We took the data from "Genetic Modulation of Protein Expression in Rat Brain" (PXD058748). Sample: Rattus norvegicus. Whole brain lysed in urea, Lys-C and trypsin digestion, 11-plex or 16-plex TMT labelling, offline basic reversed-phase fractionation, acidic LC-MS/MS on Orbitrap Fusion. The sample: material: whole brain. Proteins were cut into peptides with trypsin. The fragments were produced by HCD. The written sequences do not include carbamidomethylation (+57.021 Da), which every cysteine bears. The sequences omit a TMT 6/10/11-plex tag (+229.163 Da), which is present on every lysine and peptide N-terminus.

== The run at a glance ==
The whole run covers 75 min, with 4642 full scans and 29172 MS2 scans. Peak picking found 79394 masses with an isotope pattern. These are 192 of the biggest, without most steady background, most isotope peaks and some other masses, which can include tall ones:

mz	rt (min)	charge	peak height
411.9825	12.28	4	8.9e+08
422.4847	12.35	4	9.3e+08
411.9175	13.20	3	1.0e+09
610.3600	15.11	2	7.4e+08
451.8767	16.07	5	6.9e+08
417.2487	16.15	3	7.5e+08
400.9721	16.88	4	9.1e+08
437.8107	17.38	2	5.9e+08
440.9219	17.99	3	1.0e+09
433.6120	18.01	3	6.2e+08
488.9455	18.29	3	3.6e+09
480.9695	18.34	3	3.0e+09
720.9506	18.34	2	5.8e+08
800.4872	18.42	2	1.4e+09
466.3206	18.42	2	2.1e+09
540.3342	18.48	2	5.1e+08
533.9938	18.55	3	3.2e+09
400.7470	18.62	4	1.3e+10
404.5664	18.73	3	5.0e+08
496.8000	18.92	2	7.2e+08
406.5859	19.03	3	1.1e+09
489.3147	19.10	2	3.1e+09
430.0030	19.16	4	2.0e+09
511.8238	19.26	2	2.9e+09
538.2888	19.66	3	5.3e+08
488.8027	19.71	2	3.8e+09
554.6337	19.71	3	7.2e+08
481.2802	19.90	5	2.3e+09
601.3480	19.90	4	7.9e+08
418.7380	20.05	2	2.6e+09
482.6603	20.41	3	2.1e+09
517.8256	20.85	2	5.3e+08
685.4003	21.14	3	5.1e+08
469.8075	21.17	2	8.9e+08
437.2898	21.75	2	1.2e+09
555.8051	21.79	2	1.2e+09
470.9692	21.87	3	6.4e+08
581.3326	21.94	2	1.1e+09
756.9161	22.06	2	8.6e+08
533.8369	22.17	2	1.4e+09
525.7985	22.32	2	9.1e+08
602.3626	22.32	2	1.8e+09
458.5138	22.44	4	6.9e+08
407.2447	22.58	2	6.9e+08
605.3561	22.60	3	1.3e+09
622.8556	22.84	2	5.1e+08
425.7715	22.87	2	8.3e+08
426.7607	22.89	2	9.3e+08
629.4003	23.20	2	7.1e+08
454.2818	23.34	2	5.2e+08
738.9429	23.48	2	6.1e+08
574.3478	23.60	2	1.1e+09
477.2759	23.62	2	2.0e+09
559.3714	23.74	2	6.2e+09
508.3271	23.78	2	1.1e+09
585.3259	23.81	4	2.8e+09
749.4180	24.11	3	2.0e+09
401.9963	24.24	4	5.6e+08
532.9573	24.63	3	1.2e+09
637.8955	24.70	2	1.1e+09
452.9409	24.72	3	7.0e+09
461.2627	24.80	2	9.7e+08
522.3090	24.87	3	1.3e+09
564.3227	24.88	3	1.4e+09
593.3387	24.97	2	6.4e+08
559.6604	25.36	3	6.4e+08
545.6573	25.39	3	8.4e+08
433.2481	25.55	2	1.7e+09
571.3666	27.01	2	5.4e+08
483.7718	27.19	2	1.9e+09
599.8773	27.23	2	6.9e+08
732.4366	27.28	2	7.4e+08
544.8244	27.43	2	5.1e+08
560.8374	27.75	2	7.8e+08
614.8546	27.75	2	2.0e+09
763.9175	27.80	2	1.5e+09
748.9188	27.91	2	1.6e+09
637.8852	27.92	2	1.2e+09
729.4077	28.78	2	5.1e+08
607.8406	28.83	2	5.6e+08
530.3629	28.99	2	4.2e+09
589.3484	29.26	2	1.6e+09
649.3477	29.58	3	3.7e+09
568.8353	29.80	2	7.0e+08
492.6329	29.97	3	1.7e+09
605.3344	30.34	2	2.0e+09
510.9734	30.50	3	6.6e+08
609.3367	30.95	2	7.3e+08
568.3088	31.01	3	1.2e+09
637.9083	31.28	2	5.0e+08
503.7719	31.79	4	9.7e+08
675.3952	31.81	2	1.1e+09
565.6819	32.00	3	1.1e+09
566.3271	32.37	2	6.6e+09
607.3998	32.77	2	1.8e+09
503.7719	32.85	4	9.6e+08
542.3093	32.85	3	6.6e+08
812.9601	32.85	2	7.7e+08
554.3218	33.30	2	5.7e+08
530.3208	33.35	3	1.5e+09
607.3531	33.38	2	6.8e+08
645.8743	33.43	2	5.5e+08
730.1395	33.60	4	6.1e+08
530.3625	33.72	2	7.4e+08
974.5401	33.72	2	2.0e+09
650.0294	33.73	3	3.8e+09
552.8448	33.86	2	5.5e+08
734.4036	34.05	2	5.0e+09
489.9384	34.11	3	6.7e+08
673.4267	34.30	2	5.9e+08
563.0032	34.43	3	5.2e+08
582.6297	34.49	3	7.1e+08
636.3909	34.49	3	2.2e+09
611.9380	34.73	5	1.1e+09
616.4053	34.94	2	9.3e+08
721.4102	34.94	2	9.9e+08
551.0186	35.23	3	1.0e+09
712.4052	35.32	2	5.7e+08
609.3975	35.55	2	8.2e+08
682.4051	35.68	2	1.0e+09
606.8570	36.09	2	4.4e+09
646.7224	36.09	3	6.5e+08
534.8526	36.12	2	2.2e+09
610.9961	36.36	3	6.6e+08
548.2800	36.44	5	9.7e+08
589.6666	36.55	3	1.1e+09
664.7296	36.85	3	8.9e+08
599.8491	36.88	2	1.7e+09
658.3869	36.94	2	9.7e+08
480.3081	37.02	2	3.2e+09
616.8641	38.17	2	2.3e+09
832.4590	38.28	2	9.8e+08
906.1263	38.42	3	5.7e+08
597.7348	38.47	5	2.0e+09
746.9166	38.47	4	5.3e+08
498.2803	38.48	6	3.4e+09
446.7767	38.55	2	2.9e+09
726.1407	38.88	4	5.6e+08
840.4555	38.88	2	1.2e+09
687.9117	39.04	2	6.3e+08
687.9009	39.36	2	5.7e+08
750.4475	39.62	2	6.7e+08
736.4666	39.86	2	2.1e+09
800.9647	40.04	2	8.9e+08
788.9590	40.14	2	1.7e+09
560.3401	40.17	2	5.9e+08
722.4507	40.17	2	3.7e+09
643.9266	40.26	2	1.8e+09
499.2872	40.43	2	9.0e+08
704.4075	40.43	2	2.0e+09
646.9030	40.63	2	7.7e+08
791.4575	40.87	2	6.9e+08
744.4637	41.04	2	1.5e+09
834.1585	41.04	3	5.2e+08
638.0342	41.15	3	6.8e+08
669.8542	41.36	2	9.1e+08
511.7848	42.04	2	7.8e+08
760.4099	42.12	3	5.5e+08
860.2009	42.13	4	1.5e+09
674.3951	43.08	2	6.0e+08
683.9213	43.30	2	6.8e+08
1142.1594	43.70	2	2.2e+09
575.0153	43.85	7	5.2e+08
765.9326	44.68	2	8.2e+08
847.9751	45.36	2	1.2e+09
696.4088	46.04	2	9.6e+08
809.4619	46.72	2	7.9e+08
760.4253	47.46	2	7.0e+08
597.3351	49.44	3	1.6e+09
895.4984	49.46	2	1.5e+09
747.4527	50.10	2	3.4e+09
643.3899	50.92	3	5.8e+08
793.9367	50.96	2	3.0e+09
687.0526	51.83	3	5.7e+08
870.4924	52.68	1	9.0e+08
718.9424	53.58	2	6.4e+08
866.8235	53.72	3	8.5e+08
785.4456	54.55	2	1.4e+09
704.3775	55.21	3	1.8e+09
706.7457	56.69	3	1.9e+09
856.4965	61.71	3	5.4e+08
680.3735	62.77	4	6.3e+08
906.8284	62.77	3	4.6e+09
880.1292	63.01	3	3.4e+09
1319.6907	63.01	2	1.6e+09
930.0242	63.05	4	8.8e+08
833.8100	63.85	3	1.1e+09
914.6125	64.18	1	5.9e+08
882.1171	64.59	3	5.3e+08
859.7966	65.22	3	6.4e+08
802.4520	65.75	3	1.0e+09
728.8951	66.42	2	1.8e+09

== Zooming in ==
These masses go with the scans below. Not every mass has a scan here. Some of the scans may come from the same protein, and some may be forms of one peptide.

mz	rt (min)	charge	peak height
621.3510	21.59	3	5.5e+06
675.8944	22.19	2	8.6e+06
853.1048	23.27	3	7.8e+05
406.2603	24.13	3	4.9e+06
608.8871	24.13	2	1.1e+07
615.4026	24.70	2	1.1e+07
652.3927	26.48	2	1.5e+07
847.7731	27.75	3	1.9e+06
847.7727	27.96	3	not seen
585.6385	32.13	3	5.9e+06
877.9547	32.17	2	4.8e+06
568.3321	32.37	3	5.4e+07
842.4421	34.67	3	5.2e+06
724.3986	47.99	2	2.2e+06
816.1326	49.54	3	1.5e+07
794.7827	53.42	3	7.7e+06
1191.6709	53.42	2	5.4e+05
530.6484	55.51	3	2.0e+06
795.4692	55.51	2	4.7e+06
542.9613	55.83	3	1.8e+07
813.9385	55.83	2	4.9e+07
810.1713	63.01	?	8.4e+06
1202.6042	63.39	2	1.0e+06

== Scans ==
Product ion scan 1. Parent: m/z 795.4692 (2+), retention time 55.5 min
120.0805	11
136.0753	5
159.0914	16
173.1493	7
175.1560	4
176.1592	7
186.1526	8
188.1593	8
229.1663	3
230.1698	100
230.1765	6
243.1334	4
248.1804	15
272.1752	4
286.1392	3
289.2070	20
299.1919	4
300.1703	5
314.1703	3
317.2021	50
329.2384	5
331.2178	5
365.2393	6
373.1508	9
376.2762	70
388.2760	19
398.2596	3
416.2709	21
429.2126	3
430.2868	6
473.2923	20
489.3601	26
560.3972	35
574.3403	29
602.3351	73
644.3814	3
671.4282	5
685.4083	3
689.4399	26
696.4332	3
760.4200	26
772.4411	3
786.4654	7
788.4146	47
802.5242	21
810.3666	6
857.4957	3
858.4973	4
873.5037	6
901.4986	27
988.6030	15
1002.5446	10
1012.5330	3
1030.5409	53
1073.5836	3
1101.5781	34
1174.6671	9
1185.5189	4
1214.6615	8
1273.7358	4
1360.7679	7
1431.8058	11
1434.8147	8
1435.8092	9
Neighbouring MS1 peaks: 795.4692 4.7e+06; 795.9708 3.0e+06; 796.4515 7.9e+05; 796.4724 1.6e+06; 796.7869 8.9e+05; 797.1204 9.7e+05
Assigned peaks: {"y1 +K": 376.2762, "y2 +I": 489.3601, "y3 +A": 560.3972, "y4 +E": 689.4399, "y5 +L": 802.5242, "y6 +W": 988.6030, "y8 +GE": 1174.6671, "y9 +V": 1273.7358, "b1 +S": 317.2021, "b2 +V": 416.2709, "b3 +G": 473.2923, "b4 +E": 602.3351, "b5 +W": 788.4146, "b6 +L": 901.4986, "b7 +E": 1030.5409, "b8 +A": 1101.5781, "b9 +I": 1214.6615, "y4-H2O": 671.4282, "b2-H2O": 398.2596, "b7-H2O": 1012.5330, "a1": 289.2070, "a2": 388.2760, "a4": 574.3403, "a5": 760.4200, "a6": 873.5037, "a7": 1002.5446, "a8": 1073.5836, "parent-H2O(2+)": 786.4654, "LE internal": 243.1334, "WL-CO internal": 272.1752, "VGE internal": 286.1392, "WL internal": 300.1703, "LEA internal": 314.1703, "GEW internal": 373.1508, "EWL internal": 429.2126, "Imm-W": 159.0914, "whole tag": 230.1698}
Best hit: SVGEWLEAIK, probability 0.99
From: receptor protein-tyrosine kinase (Epha5, F1M7W0)

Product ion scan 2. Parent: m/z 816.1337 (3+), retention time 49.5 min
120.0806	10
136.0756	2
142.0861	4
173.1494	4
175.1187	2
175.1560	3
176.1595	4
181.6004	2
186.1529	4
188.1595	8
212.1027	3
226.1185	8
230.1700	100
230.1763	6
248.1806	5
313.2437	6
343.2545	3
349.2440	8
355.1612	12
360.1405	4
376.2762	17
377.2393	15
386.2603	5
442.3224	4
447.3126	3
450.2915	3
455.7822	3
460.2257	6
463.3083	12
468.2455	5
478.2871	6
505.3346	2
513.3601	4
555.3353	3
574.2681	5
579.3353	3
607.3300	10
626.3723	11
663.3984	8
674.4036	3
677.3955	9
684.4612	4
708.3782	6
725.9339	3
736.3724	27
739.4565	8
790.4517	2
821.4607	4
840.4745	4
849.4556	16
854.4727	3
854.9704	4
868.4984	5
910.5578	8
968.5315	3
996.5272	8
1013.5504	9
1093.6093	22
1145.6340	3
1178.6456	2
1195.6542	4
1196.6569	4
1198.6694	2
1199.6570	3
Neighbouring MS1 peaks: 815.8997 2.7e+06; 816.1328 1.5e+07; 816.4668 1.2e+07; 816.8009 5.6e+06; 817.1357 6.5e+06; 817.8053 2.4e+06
Assigned peaks: {"y1 +K": 376.2762, "y2 +S": 463.3083, "y3 +Y": 626.3723, "y4 +L": 739.4565, "y5 +E": 868.4984, "y7 +PQ": 1093.6093, "b1 +F": 377.2393, "b2 +T": 478.2871, "b3 +E": 607.3300, "b4 +E": 736.3724, "b5 +L": 849.4556, "b6 +F": 996.5272, "b7(2+) +K": 677.3955, "b10(2+) +PQE": 854.4727, "a1": 349.2440, "a2": 450.2915, "a3": 579.3353, "a4": 708.3782, "a5": 821.4607, "a6": 968.5315, "PQ internal": 226.1185, "PQE internal": 355.1612, "TEE internal": 360.1405, "PQEL internal": 468.2455, "FK internal": 505.3346, "Imm-F": 120.0806, "Imm-Y": 136.0756, "whole tag": 230.1700, "b10(2+)+i": 854.9704}
Best hit: FTEELFKPQELYSK, probability 0.99
From: Protein OSCP1 (Oscp1, Q4QQS3)

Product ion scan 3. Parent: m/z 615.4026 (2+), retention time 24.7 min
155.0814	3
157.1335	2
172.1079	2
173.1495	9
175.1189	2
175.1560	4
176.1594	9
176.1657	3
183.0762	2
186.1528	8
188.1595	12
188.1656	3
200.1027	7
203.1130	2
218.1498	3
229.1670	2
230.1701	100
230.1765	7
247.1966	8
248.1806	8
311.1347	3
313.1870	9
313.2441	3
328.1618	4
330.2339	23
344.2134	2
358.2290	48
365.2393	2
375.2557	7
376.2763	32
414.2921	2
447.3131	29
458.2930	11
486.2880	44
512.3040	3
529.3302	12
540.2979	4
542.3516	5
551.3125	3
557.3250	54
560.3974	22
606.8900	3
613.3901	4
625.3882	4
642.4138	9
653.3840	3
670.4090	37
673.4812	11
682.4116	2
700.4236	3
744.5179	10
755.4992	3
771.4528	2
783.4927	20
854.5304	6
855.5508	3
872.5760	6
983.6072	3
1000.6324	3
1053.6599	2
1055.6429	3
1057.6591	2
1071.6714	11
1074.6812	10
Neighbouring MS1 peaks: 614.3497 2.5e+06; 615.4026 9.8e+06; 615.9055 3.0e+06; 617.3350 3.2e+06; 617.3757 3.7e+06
Assigned peaks: {"y1 +K": 376.2763, "y2 +A": 447.3131, "y3 +L": 560.3974, "y4 +L": 673.4812, "y5 +A": 744.5179, "y6 +Q": 872.5760, "b1 +Q": 358.2290, "b2 +Q": 486.2880, "b3 +A": 557.3250, "b4 +L": 670.4090, "b5 +L": 783.4927, "b6 +A": 854.5304, "y6-NH3": 855.5508, "b3-NH3": 540.2979, "b4-NH3": 653.3840, "a1": 330.2339, "a2": 458.2930, "a3": 529.3302, "a4": 642.4138, "a5": 755.4992, "parent-NH3(2+)": 606.8900, "QA-CO internal": 172.1079, "QA internal": 200.1027, "QAL internal": 313.1870, "whole tag": 230.1701}
Best hit: QQALLAK, probability 0.99
From: DnaJ homolog subfamily C member 2 (Dnajc2, Q7TQ20)

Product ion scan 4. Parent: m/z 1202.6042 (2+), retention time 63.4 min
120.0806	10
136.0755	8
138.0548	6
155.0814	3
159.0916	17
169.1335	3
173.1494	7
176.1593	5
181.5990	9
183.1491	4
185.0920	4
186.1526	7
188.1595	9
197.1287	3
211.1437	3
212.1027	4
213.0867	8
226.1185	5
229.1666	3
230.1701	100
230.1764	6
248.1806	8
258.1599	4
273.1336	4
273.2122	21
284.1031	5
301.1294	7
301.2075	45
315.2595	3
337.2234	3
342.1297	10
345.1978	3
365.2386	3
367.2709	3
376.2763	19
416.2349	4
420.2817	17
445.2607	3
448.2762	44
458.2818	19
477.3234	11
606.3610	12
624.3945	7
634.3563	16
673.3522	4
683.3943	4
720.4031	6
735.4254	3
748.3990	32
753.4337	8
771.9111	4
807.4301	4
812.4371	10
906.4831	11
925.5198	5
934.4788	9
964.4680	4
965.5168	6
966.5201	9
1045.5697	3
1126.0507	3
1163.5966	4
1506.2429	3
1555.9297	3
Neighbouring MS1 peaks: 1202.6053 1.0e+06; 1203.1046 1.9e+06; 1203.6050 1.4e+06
Assigned peaks: {"y1 +K": 376.2763, "y2 +T": 477.3234, "y3 +F": 624.3945, "y4 +E": 753.4337, "y6 +PD": 965.5168, "b1 +A": 301.2075, "b2 +F": 448.2762, "b3 +W": 634.3563, "b4 +N": 748.3990, "b5 +W": 934.4788, "y4-H2O": 735.4254, "a1": 273.2122, "a2": 420.2817, "a3": 606.3610, "a4": 720.4031, "a5": 906.4831, "PD-CO internal": 185.0920, "PD internal": 213.0867, "WN-CO internal": 273.1336, "WN internal": 301.1294, "PDE internal": 342.1297, "Imm-F": 120.0806, "Imm-Y": 136.0755, "Imm-W": 159.0916, "whole tag": 230.1701}
Best hit: AFWNWVENYPDEFTK, probability 0.99
From: Neurofibromin (Nf1, P97526)

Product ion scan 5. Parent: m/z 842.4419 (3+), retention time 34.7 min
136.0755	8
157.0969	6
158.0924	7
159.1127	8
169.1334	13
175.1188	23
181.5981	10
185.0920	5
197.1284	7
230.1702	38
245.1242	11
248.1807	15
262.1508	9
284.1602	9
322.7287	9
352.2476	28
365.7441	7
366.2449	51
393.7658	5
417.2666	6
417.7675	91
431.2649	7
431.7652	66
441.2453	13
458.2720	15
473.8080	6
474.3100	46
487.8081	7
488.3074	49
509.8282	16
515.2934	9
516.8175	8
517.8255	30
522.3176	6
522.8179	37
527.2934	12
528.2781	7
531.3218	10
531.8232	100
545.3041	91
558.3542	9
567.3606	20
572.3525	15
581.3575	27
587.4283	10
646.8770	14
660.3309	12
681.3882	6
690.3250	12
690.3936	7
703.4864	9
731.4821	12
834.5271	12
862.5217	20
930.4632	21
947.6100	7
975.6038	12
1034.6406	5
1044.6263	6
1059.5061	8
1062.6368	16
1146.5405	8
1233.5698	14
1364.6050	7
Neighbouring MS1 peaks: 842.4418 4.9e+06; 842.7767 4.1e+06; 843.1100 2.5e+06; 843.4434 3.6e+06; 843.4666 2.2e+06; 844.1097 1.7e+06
Assigned peaks: {"y1 +R": 175.1188, "y2 +S": 262.1508, "y4 +PV": 458.2720, "y5 +S": 545.3041, "y6 +D": 660.3309, "y9 +GNV": 930.4632, "y10 +E": 1059.5061, "y11 +S": 1146.5405, "y12 +S": 1233.5698, "y13 +M": 1364.6050, "b1 +K": 587.4283, "b2(2+) +G": 322.7287, "b3 +S": 731.4821, "b3(2+)": 366.2449, "b4 +M": 862.5217, "b4(2+)": 431.7652, "b5 +I": 975.6038, "b5(2+)": 488.3074, "b6 +S": 1062.6368, "b6(2+)": 531.8232, "b7(2+) +V": 581.3575, "b8(2+) +M": 646.8770, "b9(2+) +S": 690.3936, "y1-NH3": 158.0924, "y2-NH3": 245.1242, "y4-NH3": 441.2453, "y5-H2O": 527.2934, "y5-NH3": 528.2781, "b6-H2O": 1044.6263, "b6-H2O(2+)": 522.8179, "b7-H2O(2+)": 572.3525, "b9-H2O(2+)": 681.3882, "a3": 703.4864, "a4": 834.5271, "a5": 947.6100, "a6": 1034.6406, "SP-CO internal": 157.0969, "PV-CO internal": 169.1334, "SP internal": 185.0920, "PV internal": 197.1284, "SPV internal": 284.1602, "whole tag": 230.1702}
Best hit: KGSMISVMSSEGNVDSPVSR, probability 0.99
From: Neurofibromin (Nf1, P97526)

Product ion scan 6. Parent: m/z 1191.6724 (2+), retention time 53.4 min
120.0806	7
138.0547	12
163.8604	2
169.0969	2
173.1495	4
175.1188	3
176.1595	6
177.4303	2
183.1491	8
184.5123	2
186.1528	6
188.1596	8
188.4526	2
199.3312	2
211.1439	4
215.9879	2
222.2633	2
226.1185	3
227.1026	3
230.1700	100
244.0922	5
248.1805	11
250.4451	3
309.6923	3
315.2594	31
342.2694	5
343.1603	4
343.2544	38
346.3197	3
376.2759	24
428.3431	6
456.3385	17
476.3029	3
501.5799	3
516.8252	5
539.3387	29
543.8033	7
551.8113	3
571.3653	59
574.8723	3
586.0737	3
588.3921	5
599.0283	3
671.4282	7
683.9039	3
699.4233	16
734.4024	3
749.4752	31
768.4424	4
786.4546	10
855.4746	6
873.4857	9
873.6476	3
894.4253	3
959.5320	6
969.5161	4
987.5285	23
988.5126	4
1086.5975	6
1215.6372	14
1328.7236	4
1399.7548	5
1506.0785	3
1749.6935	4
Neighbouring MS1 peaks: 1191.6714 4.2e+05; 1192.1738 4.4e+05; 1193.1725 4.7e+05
Assigned peaks: {"y1 +K": 376.2759, "y2 +Y": 539.3387, "y4 +PI": 749.4752, "b1 +I": 343.2544, "b2 +I": 456.3385, "b3 +D": 571.3653, "b4 +Q": 699.4233, "b5 +S": 786.4546, "b6 +S": 873.4857, "b7 +N": 987.5285, "b8 +V": 1086.5975, "b9 +E": 1215.6372, "b10 +I": 1328.7236, "b11 +A": 1399.7548, "b5-H2O": 768.4424, "b6-H2O": 855.4746, "b7-H2O": 969.5161, "a1": 315.2594, "a2": 428.3431, "a4": 671.4282, "a7": 959.5320, "PI-CO internal": 183.1491, "PI internal": 211.1439, "DQ internal": 244.0922, "NVE internal": 343.1603, "Imm-F": 120.0806, "whole tag": 230.1700}
Best hit: IIDQSSNVEIASFPIYK, probability 0.99
From: RAB GTPase activating protein 1-like (Rabgap1l, A0A8I6AXS5)

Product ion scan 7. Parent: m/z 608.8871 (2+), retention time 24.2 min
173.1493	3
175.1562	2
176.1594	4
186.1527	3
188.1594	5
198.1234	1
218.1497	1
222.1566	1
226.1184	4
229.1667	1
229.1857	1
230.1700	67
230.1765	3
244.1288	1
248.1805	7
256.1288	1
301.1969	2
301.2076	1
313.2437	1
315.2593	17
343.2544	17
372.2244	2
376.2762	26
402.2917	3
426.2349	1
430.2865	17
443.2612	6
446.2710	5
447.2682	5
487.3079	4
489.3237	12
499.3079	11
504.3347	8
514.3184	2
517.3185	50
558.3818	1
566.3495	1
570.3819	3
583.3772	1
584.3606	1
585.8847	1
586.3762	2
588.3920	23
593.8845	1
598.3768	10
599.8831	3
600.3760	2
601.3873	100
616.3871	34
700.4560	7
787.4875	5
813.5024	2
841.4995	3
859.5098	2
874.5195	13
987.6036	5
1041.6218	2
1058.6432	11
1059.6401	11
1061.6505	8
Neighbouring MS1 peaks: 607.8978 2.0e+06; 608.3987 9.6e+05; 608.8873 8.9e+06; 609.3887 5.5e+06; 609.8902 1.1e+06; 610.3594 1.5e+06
Assigned peaks: {"y1 +K": 376.2762, "y2 +Q": 504.3347, "y3 +P": 601.3873, "y4 +V": 700.4560, "y5 +S": 787.4875, "y6 +S": 874.5195, "b1 +L": 343.2544, "b2 +S": 430.2865, "b3 +S": 517.3185, "b4 +V": 616.3871, "b6 +PQ": 841.4995, "y2-NH3": 487.3079, "y3-H2O": 583.3772, "y3-NH3": 584.3606, "b3-H2O": 499.3079, "b4-H2O": 598.3768, "a1": 315.2593, "a2": 402.2917, "a3": 489.3237, "a4": 588.3920, "a6": 813.5024, "parent-H2O(2+)": 599.8831, "parent-NH3(2+)": 600.3760, "PQ-CO internal": 198.1234, "PQ internal": 226.1184, "whole tag": 230.1700}
Best hit: LSSVPQK, probability 0.99
From: Autophagy related 2B (Atg2b, F1MAF8)

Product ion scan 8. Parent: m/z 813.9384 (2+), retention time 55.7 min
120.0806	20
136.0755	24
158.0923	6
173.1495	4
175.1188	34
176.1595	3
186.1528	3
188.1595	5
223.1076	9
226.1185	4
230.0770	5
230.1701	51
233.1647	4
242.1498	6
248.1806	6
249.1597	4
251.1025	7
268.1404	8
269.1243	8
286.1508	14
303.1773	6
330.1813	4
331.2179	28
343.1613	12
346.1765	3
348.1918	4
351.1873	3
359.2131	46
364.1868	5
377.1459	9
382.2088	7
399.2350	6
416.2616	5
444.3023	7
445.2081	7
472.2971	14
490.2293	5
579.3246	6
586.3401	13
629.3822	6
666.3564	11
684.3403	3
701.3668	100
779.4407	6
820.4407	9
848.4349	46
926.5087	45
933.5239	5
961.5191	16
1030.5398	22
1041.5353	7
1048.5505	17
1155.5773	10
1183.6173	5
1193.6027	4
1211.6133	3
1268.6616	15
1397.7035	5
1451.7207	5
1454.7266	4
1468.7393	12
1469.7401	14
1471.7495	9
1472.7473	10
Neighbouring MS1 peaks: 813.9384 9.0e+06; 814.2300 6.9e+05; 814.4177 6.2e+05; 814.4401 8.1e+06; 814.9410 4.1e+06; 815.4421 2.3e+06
Assigned peaks: {"y1 +R": 175.1188, "y2 +Q": 303.1773, "y3 +L": 416.2616, "y4 +Y": 579.3246, "y5 +S": 666.3564, "y6 +I": 779.4407, "y7 +F": 926.5087, "y8 +D": 1041.5353, "y9 +N": 1155.5773, "y10 +L": 1268.6616, "b1 +E": 359.2131, "b2 +L": 472.2971, "b3 +N": 586.3401, "b4 +D": 701.3668, "b5 +F": 848.4349, "b6 +I": 961.5191, "b7 +S": 1048.5505, "b8 +Y": 1211.6133, "y1-NH3": 158.0923, "y2-NH3": 286.1508, "y3-NH3": 399.2350, "b4-NH3": 684.3403, "b7-H2O": 1030.5398, "b8-H2O": 1193.6027, "a1": 331.2179, "a2": 444.3023, "a5": 820.4407, "a6": 933.5239, "a8": 1183.6173, "SY-CO internal": 223.1076, "ND internal": 230.0770, "LQ internal": 242.1498, "SY internal": 251.1025, "FIS-H2O internal": 330.1813, "LND internal": 343.1613, "ISY-H2O internal": 346.1765, "FIS internal": 348.1918, "ISY internal": 364.1868, "NDF internal": 377.1459, "LNDF internal": 490.2293, "Imm-F": 120.0806, "Imm-Y": 136.0755, "whole tag": 230.1701}
Best hit: ELNDFISYLQR, probability 0.99
From: Protein disulfide-isomerase A3 (Pdia3, P11598)

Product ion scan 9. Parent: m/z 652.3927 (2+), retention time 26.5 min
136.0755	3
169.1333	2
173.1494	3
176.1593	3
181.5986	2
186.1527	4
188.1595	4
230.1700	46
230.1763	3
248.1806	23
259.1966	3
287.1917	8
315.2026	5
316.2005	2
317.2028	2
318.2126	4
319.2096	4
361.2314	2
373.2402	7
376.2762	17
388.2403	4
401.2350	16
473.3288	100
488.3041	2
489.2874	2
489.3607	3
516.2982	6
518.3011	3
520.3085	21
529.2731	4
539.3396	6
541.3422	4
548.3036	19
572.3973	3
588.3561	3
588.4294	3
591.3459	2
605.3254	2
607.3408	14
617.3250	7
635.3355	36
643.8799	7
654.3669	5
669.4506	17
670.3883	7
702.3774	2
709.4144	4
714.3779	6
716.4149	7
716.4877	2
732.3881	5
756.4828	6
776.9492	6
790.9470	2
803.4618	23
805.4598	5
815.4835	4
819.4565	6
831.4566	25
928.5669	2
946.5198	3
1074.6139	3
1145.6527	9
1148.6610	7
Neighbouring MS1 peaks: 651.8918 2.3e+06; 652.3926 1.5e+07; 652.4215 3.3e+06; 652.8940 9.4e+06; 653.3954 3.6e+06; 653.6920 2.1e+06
Assigned peaks: {"y1 +K": 376.2762, "y2 +P": 473.3288, "y3 +V": 572.3973, "y4 +P": 669.4506, "y5 +S": 756.4828, "b1 +G": 287.1917, "b2 +N": 401.2350, "b3 +F": 548.3036, "b4 +S": 635.3355, "b5 +P": 732.3881, "b6 +V": 831.4566, "b4-H2O": 617.3250, "b5-H2O": 714.3779, "a1": 259.1966, "a2": 373.2402, "a3": 520.3085, "a4": 607.3408, "a6": 803.4618, "parent-NH3(2+)": 643.8799, "whole tag": 230.1700}
Best hit: GNFSPVPK, probability 0.99
From: RAB GTPase activating protein 1-like (Rabgap1l, A0A8I6AXS5)
Probable second peptide in the scan: TGTVQVLK [z=2] - b2 388.2403, b3 489.2874, y2 489.3607, b4 588.3561, y3 588.4294, b5 716.4149, y4 716.4877, b6 815.4835, b7 928.5669

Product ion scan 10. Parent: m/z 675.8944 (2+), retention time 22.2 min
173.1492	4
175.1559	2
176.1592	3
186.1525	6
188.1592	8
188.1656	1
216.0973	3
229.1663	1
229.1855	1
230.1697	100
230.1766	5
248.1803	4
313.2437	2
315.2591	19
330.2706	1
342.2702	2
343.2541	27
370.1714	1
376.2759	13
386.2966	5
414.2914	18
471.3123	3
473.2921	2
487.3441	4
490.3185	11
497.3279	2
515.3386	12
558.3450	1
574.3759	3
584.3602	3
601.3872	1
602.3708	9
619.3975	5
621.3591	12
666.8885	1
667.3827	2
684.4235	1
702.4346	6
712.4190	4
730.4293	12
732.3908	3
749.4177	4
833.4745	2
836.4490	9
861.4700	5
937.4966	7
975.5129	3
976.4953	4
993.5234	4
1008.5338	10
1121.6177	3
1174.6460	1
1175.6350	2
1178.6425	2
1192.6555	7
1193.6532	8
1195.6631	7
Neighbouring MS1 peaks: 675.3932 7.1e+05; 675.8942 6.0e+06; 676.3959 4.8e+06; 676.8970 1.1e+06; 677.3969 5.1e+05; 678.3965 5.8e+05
Assigned peaks: {"y1 +K": 376.2759, "y2 +N": 490.3185, "y3 +M": 621.3591, "y4 +Q": 749.4177, "y5 +S": 836.4490, "y6 +T": 937.4966, "y7 +A": 1008.5338, "b1 +L": 343.2541, "b2 +A": 414.2914, "b3 +T": 515.3386, "b4 +S": 602.3708, "b5 +Q": 730.4293, "b6 +M": 861.4700, "b7 +N": 975.5129, "y2-NH3": 473.2921, "y4-NH3": 732.3908, "b3-H2O": 497.3279, "b4-H2O": 584.3602, "b5-H2O": 712.4190, "a1": 315.2591, "a2": 386.2966, "a3": 487.3441, "a4": 574.3759, "a5": 702.4346, "a6": 833.4745, "parent-H2O(2+)": 666.8885, "parent-NH3(2+)": 667.3827, "SQ internal": 216.0973, "whole tag": 230.1697}
Best hit: LATSQMNK, probability 0.99
From: Autophagy related 2B (Atg2b, F1MAF8)

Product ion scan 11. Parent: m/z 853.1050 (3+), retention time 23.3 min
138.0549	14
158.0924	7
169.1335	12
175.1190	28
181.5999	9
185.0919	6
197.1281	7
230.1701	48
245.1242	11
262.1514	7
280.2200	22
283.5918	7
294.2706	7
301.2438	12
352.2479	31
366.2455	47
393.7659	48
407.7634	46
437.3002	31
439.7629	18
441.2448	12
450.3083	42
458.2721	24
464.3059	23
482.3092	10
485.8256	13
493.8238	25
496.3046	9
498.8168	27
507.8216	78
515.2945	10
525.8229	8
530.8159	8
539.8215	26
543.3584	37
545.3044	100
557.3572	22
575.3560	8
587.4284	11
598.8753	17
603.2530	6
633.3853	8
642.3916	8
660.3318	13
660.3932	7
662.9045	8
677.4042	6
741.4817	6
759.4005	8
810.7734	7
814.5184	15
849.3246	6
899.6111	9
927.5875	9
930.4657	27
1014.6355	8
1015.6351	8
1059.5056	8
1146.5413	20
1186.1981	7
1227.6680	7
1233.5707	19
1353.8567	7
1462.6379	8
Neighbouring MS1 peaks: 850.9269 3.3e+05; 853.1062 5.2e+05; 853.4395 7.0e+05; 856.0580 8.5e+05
Compared with scan 5, the neutral mass is about 31.99 Da heavier. Shared peaks include that scan's y2, y4, y5, y6, y9, y10, y11 and y12.
Assigned peaks: {"y1 +R": 175.1190, "y2 +S": 262.1514, "y4 +PV": 458.2721, "y5 +S": 545.3044, "y6 +D": 660.3318, "y7 +V": 759.4005, "y9 +GN": 930.4657, "y10 +E": 1059.5056, "y11 +S": 1146.5413, "y12 +S": 1233.5707, "b1 +K": 587.4284, "b3(2+) +GS": 366.2455, "b4(2+) +M[Oxidation]": 439.7629, "b5(2+) +I": 496.3046, "b6(2+) +S": 539.8215, "y1-NH3": 158.0924, "y2-NH3": 245.1242, "y4-NH3": 441.2448, "y14-NH3": 1462.6379, "b4-CH4SO": 814.5184, "b6-CH4SO": 1014.6355, "b6-H2O(2+)": 530.8159, "whole tag": 230.1701, "b6-CH4SO+i": 1015.6351}
Best hit: KGSM[Oxidation]ISVM[Oxidation]SSEGNVDSPVSR, probability 0.99
From: Neurofibromin (Nf1, P97526)

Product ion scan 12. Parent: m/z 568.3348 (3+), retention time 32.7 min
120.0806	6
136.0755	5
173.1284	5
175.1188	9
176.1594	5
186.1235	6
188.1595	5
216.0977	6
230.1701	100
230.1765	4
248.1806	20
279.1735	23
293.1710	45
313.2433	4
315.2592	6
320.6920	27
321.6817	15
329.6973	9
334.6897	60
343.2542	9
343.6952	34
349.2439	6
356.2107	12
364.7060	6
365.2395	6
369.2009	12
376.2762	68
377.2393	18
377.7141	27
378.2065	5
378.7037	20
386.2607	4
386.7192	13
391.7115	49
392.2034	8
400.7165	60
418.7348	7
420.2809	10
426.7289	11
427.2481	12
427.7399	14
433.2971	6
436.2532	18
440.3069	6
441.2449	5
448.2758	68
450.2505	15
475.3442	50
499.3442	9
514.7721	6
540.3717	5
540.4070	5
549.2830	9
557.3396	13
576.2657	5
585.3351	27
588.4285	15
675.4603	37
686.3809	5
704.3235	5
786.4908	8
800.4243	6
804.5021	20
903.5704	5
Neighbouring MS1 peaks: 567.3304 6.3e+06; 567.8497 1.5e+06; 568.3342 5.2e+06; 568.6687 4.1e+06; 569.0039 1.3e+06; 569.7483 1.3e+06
Assigned peaks: {"y1 +K": 376.2762, "y2 +V": 475.3442, "y3 +L": 588.4285, "y4 +S": 675.4603, "y5 +E": 804.5021, "y6 +V": 903.5704, "b1 +F": 377.2393, "b2 +A": 448.2758, "b3 +H": 585.3351, "b3(2+)": 293.1710, "b4 +T": 686.3809, "b4(2+)": 343.6952, "b5 +N": 800.4243, "b5(2+)": 400.7165, "b6(2+) +V": 450.2505, "b7(2+) +E": 514.7721, "y5-H2O": 786.4908, "b4-H2O(2+)": 334.6897, "b5-H2O(2+)": 391.7115, "b5-NH3(2+)": 392.2034, "b6-H2O(2+)": 441.2449, "b8-H2O(2+)": 549.2830, "a1": 349.2439, "a2": 420.2809, "a3": 557.3396, "TN internal": 216.0977, "Imm-F": 120.0806, "whole tag": 230.1701}
Best hit: FAHTNVESLVK, probability 0.99
From: Protein disulfide-isomerase A3 (Pdia3, P11598)

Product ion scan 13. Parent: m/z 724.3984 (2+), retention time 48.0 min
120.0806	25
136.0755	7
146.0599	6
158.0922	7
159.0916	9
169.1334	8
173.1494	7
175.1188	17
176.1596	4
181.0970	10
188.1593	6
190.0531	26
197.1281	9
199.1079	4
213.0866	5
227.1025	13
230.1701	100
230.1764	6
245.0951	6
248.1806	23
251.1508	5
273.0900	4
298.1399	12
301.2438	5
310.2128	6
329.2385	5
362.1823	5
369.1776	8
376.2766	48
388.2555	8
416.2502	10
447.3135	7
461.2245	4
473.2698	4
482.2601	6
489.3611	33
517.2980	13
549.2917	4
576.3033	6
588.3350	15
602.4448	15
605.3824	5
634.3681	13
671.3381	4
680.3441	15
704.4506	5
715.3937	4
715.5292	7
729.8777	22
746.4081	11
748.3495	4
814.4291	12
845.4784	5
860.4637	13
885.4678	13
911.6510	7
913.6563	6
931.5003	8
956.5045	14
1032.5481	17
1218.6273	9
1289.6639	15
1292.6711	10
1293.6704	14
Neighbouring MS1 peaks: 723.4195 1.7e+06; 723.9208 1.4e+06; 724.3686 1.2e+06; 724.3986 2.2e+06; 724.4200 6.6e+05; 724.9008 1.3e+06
Assigned peaks: {"y1 +R": 175.1188, "y6": 634.3681, "y8 +PE": 860.4637, "y9 +A": 931.5003, "y10 +T": 1032.5481, "b1 +W": 416.2502, "b2 +T": 517.2980, "b3 +A": 588.3350, "b5 +PE": 814.4291, "b6 +A": 885.4678, "b7 +A": 956.5045, "y1-NH3": 158.0922, "y3-NH3": 362.1823, "a1": 388.2555, "parent-H2O(2+)": 715.3937, "APE internal": 298.1399, "APEA internal": 369.1776, "PEAAL internal": 482.2601, "Imm-F": 120.0806, "Imm-W": 159.0916, "whole tag": 230.1701}
Best hit: WTAPEAALFGR, probability 0.99
From: Tyrosine-protein kinase Fgr (Fgr, Q6P6U0)

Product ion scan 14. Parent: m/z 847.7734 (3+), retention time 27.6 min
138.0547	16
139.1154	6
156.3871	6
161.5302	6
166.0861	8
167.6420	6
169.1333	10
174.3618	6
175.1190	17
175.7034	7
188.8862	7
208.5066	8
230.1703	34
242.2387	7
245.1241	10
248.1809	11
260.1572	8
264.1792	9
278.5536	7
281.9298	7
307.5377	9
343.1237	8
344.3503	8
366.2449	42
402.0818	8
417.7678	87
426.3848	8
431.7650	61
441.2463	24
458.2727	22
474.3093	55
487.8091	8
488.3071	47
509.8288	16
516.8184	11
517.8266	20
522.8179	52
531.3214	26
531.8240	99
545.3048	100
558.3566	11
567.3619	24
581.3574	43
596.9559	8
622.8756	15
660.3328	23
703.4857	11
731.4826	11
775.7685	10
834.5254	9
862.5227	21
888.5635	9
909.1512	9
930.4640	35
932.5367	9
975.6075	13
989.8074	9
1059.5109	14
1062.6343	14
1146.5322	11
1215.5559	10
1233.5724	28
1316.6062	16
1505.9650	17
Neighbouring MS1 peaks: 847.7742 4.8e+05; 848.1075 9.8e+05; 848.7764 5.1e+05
Compared with scan 11, this peptide measures about 15.99 Da lighter. Recurring here: that scan's y1, y4, y5, y6, y9, y10, y11 and y12. Moved by the same mass, divided by the ion's charge: scan 11's b4(2+) to 431.7650, b5(2+) to 488.3071, b6(2+) to 531.8240.
Assigned peaks: {"y1 +R": 175.1190, "y4 +PVS": 458.2727, "y5 +S": 545.3048, "y6 +D": 660.3328, "y9 +GNV": 930.4640, "y10 +E": 1059.5109, "y11 +S": 1146.5322, "y12 +S": 1233.5724, "b3 +KGS": 731.4826, "b3(2+)": 366.2449, "b4 +M": 862.5227, "b4(2+)": 431.7650, "b5 +I": 975.6075, "b5(2+)": 488.3071, "b6 +S": 1062.6343, "b6(2+)": 531.8240, "b7(2+) +V": 581.3574, "y2-NH3": 245.1241, "y4-NH3": 441.2463, "y12-H2O": 1215.5559, "y13-CH4SO": 1316.6062, "b6-H2O(2+)": 522.8179, "a3": 703.4857, "a4": 834.5254, "whole tag": 230.1703}
Best hit: KGSMISVM[Oxidation]SSEGNVDSPVSR, probability 0.99
From: Neurofibromin (Nf1, P97526)

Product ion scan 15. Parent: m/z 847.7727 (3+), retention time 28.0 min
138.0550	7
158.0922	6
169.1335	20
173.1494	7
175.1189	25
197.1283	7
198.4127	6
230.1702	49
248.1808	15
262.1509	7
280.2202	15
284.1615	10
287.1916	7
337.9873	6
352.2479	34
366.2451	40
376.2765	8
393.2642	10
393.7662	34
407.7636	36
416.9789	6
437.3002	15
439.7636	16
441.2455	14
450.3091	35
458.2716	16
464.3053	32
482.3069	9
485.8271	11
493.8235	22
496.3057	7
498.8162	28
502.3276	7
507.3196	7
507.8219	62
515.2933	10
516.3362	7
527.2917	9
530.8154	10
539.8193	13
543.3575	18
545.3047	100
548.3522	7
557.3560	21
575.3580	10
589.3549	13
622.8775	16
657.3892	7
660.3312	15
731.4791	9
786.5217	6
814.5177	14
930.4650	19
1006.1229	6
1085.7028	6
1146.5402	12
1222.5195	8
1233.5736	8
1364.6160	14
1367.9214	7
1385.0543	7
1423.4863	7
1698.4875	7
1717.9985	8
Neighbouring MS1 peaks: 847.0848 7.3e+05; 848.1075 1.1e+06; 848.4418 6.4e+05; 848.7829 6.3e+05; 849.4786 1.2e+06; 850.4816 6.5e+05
Same precursor as scan 14 and at about the same time. A modification may sit on another residue here, which would move the fragments between the two sites. The peaks in common include that scan's b3(2+), y1, y4, y5, y6, y9, y11 and y12.
Assigned peaks: {"y1 +R": 175.1189, "y2 +S": 262.1509, "y4 +PV": 458.2716, "y5 +S": 545.3047, "y6 +D": 660.3312, "y9 +GNV": 930.4650, "y11 +SE": 1146.5402, "y12 +S": 1233.5736, "y13 +M": 1364.6160, "b3 +KGS": 731.4791, "b3(2+)": 366.2451, "b4(2+) +M[Oxidation]": 439.7636, "b5(2+) +I": 496.3057, "b6(2+) +S": 539.8193, "b7(2+) +V": 589.3549, "y1-NH3": 158.0922, "y4-NH3": 441.2455, "y5-H2O": 527.2917, "b4-CH4SO": 814.5177, "b6-H2O(2+)": 530.8154, "SPV internal": 284.1615, "whole tag": 230.1702}
Best hit: KGSM[Oxidation]ISVMSSEGNVDSPVSR, probability 0.99
From: Neurofibromin (Nf1, P97526)

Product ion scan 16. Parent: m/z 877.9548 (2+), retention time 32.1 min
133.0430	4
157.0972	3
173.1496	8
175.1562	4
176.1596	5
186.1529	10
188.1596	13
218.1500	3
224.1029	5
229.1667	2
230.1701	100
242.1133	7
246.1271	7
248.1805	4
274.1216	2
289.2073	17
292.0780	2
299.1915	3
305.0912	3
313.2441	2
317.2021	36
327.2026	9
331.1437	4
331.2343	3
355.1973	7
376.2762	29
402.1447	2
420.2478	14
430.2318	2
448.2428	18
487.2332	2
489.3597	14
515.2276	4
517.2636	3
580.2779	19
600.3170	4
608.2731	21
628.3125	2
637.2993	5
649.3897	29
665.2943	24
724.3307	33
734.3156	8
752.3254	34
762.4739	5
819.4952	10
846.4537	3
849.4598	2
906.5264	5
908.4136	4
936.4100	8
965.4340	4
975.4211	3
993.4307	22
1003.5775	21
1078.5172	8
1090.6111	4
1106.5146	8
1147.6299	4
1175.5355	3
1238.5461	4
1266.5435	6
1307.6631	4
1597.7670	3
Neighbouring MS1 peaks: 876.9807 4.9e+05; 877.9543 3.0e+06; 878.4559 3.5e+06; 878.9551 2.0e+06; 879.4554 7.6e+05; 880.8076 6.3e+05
Assigned peaks: {"y1 +K": 376.2762, "y2 +L": 489.3597, "y3 +C": 649.3897, "y4 +I": 762.4739, "y5 +G": 819.4952, "y6 +S": 906.5264, "y7 +P": 1003.5775, "y8 +S": 1090.6111, "y9 +G": 1147.6299, "y10 +C": 1307.6631, "b1 +S": 317.2021, "b2 +M": 448.2428, "b3 +C": 608.2731, "b4 +G": 665.2943, "b5 +S": 752.3254, "b7 +PS": 936.4100, "b8 +G": 993.4307, "b9 +I": 1106.5146, "b10 +C": 1266.5435, "b2-H2O": 430.2318, "b5-H2O": 734.3156, "b8-H2O": 975.4211, "a1": 289.2073, "a2": 420.2478, "a3": 580.2779, "a4": 637.2993, "a5": 724.3307, "a7": 908.4136, "a8": 965.4340, "a9": 1078.5172, "a10": 1238.5461, "GSP-H2O internal": 224.1029, "GSP internal": 242.1133, "IC-CO internal": 246.1271, "IC internal": 274.1216, "MC internal": 292.0780, "CGS internal": 305.0912, "GIC internal": 331.1437, "PSGI internal": 355.1973, "CGSP internal": 402.1447, "PSGIC internal": 515.2276, "PSGICL internal": 628.3125, "Imm-C(cam)": 133.0430, "whole tag": 230.1701}
Best hit: SMCGSPSGICLK, probability 0.99
From: Integrin subunit alpha 6 (Itga6, A0ABK0LL92)

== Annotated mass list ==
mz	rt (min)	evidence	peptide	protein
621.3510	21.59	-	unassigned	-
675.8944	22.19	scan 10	LATSQMNK	Atg2b
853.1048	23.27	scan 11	KGSM[Oxidation]ISVM[Oxidation]SSEGNVDSPVSR	Nf1
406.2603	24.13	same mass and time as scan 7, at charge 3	LSSVPQK	Atg2b
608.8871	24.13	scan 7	LSSVPQK	Atg2b
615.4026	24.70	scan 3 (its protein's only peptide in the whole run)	QQALLAK	Dnajc2 (rests on one peptide)
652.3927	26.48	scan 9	GNFSPVPK	Rabgap1l
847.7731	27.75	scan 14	KGSMISVM[Oxidation]SSEGNVDSPVSR	Nf1
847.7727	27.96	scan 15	KGSM[Oxidation]ISVMSSEGNVDSPVSR	Nf1
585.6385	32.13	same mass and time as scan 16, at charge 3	SMCGSPSGICLK	Itga6
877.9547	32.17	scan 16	SMCGSPSGICLK	Itga6
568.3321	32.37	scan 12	FAHTNVESLVK	Pdia3
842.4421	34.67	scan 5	KGSMISVMSSEGNVDSPVSR	Nf1
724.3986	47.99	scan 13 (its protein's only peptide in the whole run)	WTAPEAALFGR	Fgr (rests on one peptide)
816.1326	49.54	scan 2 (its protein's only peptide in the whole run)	FTEELFKPQELYSK	Oscp1 (rests on one peptide)
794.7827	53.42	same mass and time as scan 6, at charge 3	IIDQSSNVEIASFPIYK	Rabgap1l
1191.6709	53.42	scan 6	IIDQSSNVEIASFPIYK	Rabgap1l
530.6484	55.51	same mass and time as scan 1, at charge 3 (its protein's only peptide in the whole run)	SVGEWLEAIK	Epha5 (rests on one peptide)
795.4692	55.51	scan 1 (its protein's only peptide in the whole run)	SVGEWLEAIK	Epha5 (rests on one peptide)
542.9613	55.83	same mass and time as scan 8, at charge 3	ELNDFISYLQR	Pdia3
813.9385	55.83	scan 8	ELNDFISYLQR	Pdia3
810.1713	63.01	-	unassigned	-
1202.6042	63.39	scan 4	AFWNWVENYPDEFTK	Nf1

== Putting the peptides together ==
- Scans 4, 5, 11, 14 and 15: 2 peptides of Neurofibromin (Nf1, P97526). These scans cover residues 219-233 and 876-895 of its 2820 residues.
- Scans 6 and 9: 2 peptides of RAB GTPase activating protein 1-like (Rabgap1l, A0A8I6AXS5). These scans cover residues 182-198 and 289-296 of its 1051 residues.
- Scans 7 and 10: 2 peptides of Autophagy related 2B (Atg2b, F1MAF8). These scans cover residues 663-669 and 1653-1660 of its 2076 residues.
- Scans 8 and 12: 2 peptides of Protein disulfide-isomerase A3 (Pdia3, P11598). These scans cover residues 184-194 and 472-482 of its 505 residues.